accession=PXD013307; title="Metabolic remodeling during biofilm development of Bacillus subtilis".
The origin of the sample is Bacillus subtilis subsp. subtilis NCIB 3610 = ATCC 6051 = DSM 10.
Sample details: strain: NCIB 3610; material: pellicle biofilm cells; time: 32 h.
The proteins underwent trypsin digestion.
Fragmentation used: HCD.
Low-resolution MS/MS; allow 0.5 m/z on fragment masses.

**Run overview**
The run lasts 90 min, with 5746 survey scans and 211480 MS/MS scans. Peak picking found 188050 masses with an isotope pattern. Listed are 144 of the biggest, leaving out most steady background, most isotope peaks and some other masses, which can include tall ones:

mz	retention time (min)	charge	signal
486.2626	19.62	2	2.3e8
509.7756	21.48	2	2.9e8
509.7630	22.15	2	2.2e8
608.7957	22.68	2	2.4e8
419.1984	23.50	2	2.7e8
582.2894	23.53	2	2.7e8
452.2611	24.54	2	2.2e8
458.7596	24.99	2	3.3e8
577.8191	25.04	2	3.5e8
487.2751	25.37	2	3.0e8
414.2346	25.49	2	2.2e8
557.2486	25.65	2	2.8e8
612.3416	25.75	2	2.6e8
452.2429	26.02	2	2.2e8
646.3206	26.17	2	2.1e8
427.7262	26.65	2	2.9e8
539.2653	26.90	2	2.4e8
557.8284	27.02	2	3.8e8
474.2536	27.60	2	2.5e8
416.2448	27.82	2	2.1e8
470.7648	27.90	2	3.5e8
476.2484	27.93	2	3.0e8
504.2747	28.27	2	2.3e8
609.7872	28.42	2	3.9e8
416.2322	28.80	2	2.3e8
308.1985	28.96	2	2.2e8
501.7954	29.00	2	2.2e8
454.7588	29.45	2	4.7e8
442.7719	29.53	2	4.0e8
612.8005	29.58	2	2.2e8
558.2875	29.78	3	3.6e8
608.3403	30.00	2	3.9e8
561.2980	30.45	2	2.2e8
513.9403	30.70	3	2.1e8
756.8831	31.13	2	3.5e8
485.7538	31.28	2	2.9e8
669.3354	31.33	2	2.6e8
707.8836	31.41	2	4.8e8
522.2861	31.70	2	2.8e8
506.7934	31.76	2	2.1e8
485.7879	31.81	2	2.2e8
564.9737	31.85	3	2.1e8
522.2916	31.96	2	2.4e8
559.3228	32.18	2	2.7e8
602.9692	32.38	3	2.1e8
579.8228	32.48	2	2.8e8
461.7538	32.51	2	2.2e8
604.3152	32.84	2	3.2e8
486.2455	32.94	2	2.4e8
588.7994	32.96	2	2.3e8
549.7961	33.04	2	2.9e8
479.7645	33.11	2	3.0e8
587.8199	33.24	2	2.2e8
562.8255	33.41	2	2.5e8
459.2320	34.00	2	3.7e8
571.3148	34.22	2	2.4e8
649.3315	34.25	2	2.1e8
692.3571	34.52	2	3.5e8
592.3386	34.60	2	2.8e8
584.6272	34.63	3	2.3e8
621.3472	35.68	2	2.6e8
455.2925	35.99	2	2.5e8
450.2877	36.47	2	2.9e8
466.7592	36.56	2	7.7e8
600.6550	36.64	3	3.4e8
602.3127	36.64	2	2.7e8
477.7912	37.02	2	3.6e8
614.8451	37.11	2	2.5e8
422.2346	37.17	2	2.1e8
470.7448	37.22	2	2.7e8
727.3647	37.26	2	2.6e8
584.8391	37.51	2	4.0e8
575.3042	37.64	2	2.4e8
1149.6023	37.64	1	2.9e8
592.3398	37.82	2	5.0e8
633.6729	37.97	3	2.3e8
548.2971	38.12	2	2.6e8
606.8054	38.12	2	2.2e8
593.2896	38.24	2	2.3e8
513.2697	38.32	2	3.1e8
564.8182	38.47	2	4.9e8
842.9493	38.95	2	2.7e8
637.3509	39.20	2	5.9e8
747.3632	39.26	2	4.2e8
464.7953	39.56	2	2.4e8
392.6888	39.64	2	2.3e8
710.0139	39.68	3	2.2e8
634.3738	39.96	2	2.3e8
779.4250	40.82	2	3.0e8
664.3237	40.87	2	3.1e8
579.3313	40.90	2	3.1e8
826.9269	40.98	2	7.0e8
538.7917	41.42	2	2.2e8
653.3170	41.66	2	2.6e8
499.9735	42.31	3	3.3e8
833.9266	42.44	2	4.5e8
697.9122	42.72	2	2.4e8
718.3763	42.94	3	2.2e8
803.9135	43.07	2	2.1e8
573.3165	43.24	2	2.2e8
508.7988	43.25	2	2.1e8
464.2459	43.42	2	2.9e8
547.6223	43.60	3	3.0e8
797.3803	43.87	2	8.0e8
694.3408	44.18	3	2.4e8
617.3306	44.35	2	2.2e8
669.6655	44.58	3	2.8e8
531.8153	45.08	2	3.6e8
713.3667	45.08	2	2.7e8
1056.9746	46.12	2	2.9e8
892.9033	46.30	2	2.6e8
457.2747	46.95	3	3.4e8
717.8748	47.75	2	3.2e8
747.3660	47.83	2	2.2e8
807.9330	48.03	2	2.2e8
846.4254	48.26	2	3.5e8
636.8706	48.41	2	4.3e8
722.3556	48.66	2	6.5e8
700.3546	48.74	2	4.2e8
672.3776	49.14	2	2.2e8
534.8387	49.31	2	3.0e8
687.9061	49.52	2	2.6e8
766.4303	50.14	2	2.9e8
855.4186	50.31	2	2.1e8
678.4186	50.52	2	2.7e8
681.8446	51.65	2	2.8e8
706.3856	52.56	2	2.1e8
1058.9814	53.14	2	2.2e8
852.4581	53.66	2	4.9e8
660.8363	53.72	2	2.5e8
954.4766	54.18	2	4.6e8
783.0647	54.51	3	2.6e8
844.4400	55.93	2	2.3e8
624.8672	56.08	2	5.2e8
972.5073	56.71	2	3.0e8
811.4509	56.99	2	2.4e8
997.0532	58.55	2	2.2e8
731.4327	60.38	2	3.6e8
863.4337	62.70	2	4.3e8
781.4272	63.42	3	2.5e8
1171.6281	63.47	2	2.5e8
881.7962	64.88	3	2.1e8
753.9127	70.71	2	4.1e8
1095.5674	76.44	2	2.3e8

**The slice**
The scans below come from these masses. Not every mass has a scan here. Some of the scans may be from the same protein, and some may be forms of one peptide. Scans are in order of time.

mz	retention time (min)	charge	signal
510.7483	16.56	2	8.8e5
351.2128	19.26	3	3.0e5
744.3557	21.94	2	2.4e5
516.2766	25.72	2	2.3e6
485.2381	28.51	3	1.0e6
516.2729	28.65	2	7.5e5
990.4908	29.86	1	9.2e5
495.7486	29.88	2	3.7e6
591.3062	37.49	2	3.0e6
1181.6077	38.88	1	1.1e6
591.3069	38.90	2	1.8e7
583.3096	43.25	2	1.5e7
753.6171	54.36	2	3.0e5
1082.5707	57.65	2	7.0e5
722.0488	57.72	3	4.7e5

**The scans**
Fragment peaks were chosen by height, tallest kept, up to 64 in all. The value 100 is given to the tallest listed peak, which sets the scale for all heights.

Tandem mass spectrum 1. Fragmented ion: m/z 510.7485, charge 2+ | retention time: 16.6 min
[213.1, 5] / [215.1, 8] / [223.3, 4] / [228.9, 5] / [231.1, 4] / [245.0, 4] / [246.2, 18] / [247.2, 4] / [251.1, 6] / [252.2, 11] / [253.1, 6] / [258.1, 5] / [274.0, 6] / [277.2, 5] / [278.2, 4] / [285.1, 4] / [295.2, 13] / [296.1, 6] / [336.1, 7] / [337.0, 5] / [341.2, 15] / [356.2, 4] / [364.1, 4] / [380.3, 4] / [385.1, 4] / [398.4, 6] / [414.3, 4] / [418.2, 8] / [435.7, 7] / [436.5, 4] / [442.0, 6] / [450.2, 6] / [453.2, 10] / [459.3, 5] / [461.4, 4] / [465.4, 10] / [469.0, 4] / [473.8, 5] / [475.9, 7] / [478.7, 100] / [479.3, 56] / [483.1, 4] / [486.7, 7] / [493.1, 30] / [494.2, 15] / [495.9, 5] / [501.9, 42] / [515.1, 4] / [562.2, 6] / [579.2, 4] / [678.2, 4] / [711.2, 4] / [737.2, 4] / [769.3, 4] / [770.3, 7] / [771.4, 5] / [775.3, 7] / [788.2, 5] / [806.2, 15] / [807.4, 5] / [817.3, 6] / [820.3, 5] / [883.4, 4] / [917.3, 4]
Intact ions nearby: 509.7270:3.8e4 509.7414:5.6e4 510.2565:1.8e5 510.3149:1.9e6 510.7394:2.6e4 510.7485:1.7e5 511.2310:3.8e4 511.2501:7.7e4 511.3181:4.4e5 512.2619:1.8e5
Fragment assignments: no assignments
Call: none found

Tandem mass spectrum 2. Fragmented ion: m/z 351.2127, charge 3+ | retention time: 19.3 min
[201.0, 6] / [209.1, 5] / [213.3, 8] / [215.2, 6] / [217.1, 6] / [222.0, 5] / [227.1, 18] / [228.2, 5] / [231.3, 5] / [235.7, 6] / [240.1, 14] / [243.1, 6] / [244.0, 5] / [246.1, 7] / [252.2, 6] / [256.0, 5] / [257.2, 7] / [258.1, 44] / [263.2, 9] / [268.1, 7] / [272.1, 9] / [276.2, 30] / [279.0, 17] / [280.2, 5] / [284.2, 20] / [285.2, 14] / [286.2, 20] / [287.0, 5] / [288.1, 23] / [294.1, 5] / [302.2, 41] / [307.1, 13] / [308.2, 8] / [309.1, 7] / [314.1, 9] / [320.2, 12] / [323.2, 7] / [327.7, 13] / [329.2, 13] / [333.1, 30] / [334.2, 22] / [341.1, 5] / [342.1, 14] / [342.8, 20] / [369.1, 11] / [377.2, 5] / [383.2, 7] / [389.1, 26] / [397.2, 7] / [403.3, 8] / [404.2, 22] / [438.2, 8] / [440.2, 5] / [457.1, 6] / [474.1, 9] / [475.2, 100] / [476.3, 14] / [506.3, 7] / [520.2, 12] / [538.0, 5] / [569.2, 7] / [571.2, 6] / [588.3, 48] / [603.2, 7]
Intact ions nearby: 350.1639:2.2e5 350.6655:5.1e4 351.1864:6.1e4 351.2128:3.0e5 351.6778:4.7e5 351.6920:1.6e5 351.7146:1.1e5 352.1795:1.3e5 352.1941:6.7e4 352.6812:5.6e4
Fragment assignments: no assignments
Call: not identified

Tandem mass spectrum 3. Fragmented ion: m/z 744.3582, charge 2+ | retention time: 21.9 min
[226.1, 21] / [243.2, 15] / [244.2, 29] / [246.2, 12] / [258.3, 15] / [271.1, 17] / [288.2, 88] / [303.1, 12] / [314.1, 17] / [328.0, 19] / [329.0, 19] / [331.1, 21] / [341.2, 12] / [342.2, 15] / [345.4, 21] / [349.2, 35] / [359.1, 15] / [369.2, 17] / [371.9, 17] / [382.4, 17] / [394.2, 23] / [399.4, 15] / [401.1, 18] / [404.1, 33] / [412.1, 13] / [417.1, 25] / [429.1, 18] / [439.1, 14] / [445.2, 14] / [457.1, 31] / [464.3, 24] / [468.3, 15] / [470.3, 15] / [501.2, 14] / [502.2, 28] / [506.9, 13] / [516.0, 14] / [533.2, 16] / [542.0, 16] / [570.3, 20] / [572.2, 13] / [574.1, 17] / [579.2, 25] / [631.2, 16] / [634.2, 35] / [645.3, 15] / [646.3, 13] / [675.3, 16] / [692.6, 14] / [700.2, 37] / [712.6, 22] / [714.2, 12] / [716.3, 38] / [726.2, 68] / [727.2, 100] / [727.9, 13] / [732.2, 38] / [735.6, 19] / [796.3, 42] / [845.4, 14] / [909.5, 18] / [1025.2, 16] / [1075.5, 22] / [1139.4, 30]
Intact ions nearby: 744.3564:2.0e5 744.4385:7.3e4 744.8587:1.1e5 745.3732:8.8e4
Fragment assignments: 246.2 y2 +VK, 303.1 y3 +G, 404.1 y4 +T, 796.3 y8, 909.5 y9 +I, 1139.4 y11 +DD, 570.3 y11++, 716.3 y13++ +KY, 349.2 b3 +GKY, 464.3 b4 +D, 579.2 b5 +D, 533.2 y5-H2O, 331.1 b3-H2O, 675.3 b6-NH3, 735.6 p-H2O++
Call: GKYDDIGTSM[Oxidation]TGVK (99%)
Protein: Glycine betaine-binding protein OpuAC (opuAC, P46922)

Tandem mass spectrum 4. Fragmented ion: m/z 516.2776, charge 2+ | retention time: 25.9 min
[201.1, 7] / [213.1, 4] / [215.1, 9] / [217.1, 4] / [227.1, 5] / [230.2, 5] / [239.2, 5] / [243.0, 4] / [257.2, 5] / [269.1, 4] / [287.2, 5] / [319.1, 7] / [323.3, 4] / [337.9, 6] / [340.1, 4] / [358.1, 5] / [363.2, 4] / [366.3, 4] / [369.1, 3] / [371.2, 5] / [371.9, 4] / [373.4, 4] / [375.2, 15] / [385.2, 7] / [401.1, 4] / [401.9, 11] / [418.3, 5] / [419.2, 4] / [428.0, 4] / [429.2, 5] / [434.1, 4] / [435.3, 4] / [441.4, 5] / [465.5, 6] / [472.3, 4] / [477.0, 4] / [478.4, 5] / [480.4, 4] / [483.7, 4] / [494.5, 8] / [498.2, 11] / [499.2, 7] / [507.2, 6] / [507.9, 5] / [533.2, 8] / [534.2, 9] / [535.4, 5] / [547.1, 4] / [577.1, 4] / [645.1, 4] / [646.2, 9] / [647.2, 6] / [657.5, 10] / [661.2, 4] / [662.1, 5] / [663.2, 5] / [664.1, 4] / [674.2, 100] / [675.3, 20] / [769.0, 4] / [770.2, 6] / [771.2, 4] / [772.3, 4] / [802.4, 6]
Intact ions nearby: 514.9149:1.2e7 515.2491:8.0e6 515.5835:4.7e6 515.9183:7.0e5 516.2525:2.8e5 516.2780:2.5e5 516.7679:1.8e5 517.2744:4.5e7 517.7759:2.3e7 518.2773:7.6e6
Fragment assignments: no assignments
Call: not identified

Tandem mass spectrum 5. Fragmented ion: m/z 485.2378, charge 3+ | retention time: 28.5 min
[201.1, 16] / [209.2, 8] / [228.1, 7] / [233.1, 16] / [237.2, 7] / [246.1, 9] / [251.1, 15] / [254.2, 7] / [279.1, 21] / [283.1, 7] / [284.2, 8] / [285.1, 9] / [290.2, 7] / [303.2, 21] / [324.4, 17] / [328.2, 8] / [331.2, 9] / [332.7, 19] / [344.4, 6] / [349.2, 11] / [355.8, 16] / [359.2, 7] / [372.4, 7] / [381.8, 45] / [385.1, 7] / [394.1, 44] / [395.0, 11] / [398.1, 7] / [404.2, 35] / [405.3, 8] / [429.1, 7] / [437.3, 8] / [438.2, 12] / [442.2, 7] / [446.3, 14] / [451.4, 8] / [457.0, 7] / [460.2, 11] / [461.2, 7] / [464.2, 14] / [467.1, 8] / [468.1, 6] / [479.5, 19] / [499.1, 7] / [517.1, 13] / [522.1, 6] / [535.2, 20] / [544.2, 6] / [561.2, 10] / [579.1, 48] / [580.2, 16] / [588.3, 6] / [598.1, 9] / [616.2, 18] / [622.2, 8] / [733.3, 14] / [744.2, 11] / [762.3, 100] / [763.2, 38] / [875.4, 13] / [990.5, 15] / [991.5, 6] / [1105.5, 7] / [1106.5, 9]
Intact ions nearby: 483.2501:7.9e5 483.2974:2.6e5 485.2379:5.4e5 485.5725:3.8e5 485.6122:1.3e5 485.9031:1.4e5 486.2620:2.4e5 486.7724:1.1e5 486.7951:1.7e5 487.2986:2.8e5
Compared with scan 3, the neutral mass is about 34.01 Da lighter. The peaks in common include scan 3's b3, b4, b5, y2, y3 and y4. Moved by the same mass: that scan's y8 to 762.3, y9 to 875.4, y11 to 1105.5.
Fragment assignments: 246.1 y2 +VK, 303.2 y3 +G, 404.2 y4 +T, 535.2 y5 +M, 622.2 y6 +S, 762.3 y8 +GT[Dehydrated], 381.8 y8++, 875.4 y9 +I, 438.2 y9++, 990.5 y10 +D, 1105.5 y11 +D, 349.2 b3 +GKY, 464.2 b4 +D, 579.1 b5 +D, 290.2 b5++, 460.2 b9++, 228.1 y2-H2O, 285.1 y3-H2O, 544.2 y11-H2O++, 331.2 b3-H2O, 561.2 b5-H2O, 451.4 b9-H2O++, 479.5 p-H2O+++, 405.3 y4 M+1, 580.2 b5 M+1, 763.2 y8 M+1, 991.5 y10 M+1
Call: GKYDDIGT[Dehydrated]SMTGVK (80%) / GKYDDIGTS[Dehydrated]MTGVK (10%)
These differ only in where the modification sits.
Protein: Glycine betaine-binding protein OpuAC (opuAC, P46922)

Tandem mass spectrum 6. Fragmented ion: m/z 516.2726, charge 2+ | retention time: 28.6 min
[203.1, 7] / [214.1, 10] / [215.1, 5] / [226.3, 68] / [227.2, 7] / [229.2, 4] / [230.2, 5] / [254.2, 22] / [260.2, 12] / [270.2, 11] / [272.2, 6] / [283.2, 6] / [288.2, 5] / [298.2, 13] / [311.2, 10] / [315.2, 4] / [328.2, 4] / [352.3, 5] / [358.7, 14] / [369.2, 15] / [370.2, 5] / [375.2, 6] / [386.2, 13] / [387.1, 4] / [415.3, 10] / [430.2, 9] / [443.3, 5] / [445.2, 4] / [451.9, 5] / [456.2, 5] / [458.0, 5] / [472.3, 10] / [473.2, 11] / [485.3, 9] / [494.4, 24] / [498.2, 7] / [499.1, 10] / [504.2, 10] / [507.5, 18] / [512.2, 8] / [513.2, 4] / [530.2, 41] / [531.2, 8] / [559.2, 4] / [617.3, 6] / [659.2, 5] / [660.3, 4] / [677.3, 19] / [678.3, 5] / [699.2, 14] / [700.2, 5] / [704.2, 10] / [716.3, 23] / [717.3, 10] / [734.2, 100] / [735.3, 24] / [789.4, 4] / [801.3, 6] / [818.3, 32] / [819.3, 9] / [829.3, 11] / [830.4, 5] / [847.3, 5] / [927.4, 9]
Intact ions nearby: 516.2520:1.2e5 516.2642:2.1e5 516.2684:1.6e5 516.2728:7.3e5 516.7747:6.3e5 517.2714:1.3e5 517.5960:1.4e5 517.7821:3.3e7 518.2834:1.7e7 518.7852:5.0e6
Fragment assignments: 260.2 y2 +LK, 375.2 y3 +D, 504.2 y4 +E, 617.3 y5 +I, 704.2 y6 +S, 818.3 y7 +N, 214.1 b2 +NV, 328.2 b3 +N, 415.3 b4 +S, 801.3 y7-NH3, 311.2 b3-NH3, 507.5 p-H2O++, 819.3 y7 M+1
Call: NVNSIEDLK (90%)
Protein: Glycine betaine-binding protein OpuAC (opuAC, P46922)

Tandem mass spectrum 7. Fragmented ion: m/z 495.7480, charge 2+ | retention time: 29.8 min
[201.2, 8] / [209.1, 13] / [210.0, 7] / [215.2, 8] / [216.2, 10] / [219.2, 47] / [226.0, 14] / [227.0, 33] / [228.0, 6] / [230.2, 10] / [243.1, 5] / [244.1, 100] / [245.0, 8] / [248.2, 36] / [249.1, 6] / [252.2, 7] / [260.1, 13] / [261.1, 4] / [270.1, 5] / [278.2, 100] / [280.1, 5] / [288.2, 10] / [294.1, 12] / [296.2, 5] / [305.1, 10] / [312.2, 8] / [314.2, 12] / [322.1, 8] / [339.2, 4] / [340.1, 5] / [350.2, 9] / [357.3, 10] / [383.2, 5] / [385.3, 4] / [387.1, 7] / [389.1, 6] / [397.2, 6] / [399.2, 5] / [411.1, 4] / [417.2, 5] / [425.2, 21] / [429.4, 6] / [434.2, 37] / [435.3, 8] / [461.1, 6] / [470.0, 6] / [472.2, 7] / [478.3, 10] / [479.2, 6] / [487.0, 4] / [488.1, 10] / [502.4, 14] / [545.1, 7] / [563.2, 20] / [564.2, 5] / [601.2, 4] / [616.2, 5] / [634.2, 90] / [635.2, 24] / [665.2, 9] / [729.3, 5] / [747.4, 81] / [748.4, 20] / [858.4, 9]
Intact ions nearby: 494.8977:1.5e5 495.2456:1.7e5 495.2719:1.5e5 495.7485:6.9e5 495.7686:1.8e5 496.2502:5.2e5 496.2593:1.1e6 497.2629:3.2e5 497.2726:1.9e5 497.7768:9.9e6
Fragment assignments: 248.2 y2 +TK, 434.2 y3 +W, 563.2 y4 +E, 634.2 y5 +A, 747.4 y6 +I, 244.1 b2 +DQ, 357.3 b3 +I, 230.2 y2-H2O, 417.2 y3-NH3, 616.2 y5-H2O, 858.4 y7-NH3, 226.0 b2-H2O, 227.0 b2-NH3, 339.2 b3-H2O, 340.1 b3-NH3, 411.1 b4-NH3, 216.2 a2, 435.3 y3 M+1, 564.2 y4 M+1, 635.2 y5 M+1, 748.4 y6 M+1
Call: DQIAEWTK (99%)
Protein: Glycine betaine-binding protein OpuAC (opuAC, P46922)

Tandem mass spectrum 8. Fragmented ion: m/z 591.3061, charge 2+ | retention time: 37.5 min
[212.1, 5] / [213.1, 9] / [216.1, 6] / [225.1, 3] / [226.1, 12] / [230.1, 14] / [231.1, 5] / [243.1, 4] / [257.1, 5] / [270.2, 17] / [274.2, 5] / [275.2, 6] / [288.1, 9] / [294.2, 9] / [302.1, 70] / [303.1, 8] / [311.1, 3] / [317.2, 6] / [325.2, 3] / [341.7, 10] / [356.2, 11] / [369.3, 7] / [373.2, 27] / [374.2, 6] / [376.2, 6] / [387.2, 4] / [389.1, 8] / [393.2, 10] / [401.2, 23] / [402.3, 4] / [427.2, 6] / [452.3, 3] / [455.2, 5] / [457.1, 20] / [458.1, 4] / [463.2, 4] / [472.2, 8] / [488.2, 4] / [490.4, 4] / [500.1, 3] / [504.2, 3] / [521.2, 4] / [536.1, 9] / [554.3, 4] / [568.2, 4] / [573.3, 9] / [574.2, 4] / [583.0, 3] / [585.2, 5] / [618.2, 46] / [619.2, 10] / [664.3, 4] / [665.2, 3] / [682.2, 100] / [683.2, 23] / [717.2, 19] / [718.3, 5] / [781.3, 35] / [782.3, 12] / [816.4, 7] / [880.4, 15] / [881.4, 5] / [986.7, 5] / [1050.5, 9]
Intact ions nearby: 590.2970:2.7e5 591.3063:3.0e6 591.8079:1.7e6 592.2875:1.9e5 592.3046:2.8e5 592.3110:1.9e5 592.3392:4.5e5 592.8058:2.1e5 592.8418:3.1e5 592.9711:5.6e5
Fragment assignments: 294.2 y2 +M[Oxidation]K, 457.1 y3 +Y, 585.2 y4 +Q, 682.2 y5 +P, 341.7 y5++, 781.3 y6 +V, 880.4 y7 +V, 1050.5 y9 +GL, 302.1 b3 +MGL, 401.2 b4 +V, 500.1 b5 +V, 568.2 y4-NH3, 274.2 a3, 373.2 a4, 402.3 b4 M+1, 458.1 y3 M+1, 683.2 y5 M+1, 782.3 y6 M+1, 881.4 y7 M+1
Call: MGLVVPQYM[Oxidation]K (99%)
Protein: Glycine betaine-binding protein OpuAC (opuAC, P46922)

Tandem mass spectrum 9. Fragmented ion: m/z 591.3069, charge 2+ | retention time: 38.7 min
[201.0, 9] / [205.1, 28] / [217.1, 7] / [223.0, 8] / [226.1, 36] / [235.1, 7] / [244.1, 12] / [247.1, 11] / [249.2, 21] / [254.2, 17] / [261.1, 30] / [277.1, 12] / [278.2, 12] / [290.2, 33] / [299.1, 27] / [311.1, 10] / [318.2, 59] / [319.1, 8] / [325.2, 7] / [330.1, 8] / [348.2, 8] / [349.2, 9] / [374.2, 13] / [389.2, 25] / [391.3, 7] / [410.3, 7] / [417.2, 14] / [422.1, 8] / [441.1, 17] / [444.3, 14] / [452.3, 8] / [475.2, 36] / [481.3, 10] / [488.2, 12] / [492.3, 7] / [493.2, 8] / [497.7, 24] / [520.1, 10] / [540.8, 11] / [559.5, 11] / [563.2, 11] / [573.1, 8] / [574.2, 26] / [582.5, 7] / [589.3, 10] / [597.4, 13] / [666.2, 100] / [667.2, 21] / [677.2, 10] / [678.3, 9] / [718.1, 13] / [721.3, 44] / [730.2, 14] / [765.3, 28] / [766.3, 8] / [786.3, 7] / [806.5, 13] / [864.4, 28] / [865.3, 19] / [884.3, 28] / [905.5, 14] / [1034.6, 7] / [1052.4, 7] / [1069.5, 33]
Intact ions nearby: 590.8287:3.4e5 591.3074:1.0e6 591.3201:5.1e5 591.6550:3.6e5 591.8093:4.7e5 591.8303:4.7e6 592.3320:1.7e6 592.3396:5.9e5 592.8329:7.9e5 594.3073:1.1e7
Fragment assignments: 441.1 y3 +YMK, 666.2 y5 +PQ, 765.3 y6 +V, 864.4 y7 +V, 1034.6 y9 +GL, 205.1 b2 +M[Oxidation]G, 318.2 b3 +L, 417.2 b4 +V, 261.1 y2-NH3, 290.2 a3, 389.2 a4, 582.5 p-H2O++, 667.2 y5 M+1, 766.3 y6 M+1, 865.3 y7 M+1
Call: M[Oxidation]GLVVPQYMK (99%)
Protein: Glycine betaine-binding protein OpuAC (opuAC, P46922)

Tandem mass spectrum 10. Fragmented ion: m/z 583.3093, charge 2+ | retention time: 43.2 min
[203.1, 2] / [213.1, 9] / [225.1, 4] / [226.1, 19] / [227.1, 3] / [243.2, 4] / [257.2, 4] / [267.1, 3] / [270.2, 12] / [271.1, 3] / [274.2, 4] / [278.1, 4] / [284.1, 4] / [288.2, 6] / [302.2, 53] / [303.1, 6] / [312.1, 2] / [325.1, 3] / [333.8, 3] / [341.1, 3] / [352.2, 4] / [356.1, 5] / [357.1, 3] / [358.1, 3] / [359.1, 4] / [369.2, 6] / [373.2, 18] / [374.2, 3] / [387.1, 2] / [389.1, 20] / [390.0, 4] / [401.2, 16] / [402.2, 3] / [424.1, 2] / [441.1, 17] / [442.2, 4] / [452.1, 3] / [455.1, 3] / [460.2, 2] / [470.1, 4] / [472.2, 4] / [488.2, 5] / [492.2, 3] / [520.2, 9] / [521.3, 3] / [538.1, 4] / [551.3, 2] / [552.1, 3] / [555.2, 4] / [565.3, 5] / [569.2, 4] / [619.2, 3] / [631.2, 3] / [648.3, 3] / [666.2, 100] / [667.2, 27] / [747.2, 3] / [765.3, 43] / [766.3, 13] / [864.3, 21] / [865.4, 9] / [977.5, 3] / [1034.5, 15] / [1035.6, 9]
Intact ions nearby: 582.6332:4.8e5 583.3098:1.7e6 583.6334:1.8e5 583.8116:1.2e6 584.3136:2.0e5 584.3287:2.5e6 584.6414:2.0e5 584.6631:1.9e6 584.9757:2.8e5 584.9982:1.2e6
Relative to scan 8, the neutral mass is about 15.99 Da lighter. Recurring here: that scan's b3 and b4. Shifted by that mass: scan 8's y2 to 278.1, y3 to 441.1, y4 to 569.2, y5 to 666.2, y6 to 765.3.
Fragment assignments: 278.1 y2 +MK, 441.1 y3 +Y, 569.2 y4 +Q, 666.2 y5 +P, 765.3 y6 +V, 864.3 y7 +V, 977.5 y8 +L, 1034.5 y9 +G, 302.2 b3 +MGL, 401.2 b4 +V, 424.1 y3-NH3, 552.1 y4-NH3, 648.3 y5-H2O, 284.1 b3-H2O, 274.2 a3, 373.2 a4, 472.2 a5, 402.2 b4 M+1, 442.2 y3 M+1, 667.2 y5 M+1, 766.3 y6 M+1, 865.4 y7 M+1, 1035.6 y9 M+1
Call: MGLVVPQYMK (99%)
Protein: Glycine betaine-binding protein OpuAC (opuAC, P46922)

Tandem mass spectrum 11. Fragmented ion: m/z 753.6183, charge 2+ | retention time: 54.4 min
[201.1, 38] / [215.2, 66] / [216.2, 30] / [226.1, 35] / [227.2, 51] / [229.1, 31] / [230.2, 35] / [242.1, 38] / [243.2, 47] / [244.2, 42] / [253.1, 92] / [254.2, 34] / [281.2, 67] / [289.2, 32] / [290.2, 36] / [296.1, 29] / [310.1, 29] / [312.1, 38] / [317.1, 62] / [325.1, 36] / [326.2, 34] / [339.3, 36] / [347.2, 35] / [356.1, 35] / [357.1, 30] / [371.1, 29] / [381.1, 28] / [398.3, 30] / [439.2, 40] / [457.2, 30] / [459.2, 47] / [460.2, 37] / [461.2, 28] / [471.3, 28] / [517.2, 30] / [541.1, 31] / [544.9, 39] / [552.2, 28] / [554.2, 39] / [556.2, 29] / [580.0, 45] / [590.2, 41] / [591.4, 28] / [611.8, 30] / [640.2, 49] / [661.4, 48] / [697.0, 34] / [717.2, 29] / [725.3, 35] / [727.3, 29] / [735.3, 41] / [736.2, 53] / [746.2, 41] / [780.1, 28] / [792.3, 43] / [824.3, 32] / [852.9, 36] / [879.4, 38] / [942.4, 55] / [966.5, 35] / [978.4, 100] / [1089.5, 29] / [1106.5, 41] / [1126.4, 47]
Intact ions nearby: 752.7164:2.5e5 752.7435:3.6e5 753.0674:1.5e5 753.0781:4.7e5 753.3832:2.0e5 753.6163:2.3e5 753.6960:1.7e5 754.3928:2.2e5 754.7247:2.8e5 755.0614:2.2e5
Fragment assignments: no assignments
Call: unknown

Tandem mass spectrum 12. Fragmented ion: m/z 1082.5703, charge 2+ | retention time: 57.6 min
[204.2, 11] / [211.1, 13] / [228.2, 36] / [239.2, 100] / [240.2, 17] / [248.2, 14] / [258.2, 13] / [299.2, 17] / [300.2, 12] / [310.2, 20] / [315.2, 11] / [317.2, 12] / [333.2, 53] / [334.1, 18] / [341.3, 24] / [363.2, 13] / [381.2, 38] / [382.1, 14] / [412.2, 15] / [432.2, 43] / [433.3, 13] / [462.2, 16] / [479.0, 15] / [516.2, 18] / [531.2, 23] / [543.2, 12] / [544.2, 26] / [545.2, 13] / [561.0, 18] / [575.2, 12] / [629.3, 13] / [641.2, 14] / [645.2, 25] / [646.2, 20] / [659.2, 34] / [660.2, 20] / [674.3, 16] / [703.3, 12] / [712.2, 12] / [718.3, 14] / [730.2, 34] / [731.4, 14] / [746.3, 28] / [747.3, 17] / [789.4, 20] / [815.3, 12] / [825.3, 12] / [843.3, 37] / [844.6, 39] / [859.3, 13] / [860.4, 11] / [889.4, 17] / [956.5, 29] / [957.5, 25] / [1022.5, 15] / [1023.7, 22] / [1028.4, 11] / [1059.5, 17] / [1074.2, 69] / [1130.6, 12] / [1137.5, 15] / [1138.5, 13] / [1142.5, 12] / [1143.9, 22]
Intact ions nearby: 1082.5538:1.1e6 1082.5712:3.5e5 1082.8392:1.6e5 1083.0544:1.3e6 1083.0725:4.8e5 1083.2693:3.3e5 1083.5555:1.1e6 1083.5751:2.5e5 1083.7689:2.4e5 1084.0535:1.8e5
Fragment assignments: 204.2 y2 +GK, 317.2 y3 +I, 718.3 y7, 789.4 y8 +A, 228.2 b2 +IN, 341.3 b3 +L, 412.2 b4 +A, 575.2 b5 +Y, 674.3 b6 +V, 299.2 y3-H2O, 211.1 b2-NH3, 1028.4 b9-H2O
Call: INLAYVAWDSEIASTNVIGK (98%)
Protein: Glycine betaine-binding protein OpuAC (opuAC, P46922)

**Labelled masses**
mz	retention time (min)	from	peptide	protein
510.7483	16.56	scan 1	unknown	-
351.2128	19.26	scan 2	unknown	-
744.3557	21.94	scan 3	GKYDDIGTSM[Oxidation]TGVK	opuAC
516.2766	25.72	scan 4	unknown	-
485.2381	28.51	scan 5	GKYDDIGT[Dehydrated]SMTGVK (site uncertain)	opuAC
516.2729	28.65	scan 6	NVNSIEDLK	opuAC
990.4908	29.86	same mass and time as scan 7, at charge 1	DQIAEWTK	opuAC
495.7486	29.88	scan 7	DQIAEWTK	opuAC
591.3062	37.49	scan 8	MGLVVPQYM[Oxidation]K	opuAC
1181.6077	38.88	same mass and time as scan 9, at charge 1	M[Oxidation]GLVVPQYMK	opuAC
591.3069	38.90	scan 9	M[Oxidation]GLVVPQYMK	opuAC
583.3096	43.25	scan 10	MGLVVPQYMK	opuAC
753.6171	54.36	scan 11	unknown	-
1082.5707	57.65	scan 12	INLAYVAWDSEIASTNVIGK	opuAC
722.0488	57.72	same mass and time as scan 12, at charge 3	INLAYVAWDSEIASTNVIGK	opuAC

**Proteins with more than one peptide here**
- Scans 3, 5, 6, 7, 8, 9, 10 and 12: 5 peptides of Glycine betaine-binding protein OpuAC (opuAC, P46922). These scans cover residues 175-182, 192-211 and 260-292 of its 293 residues.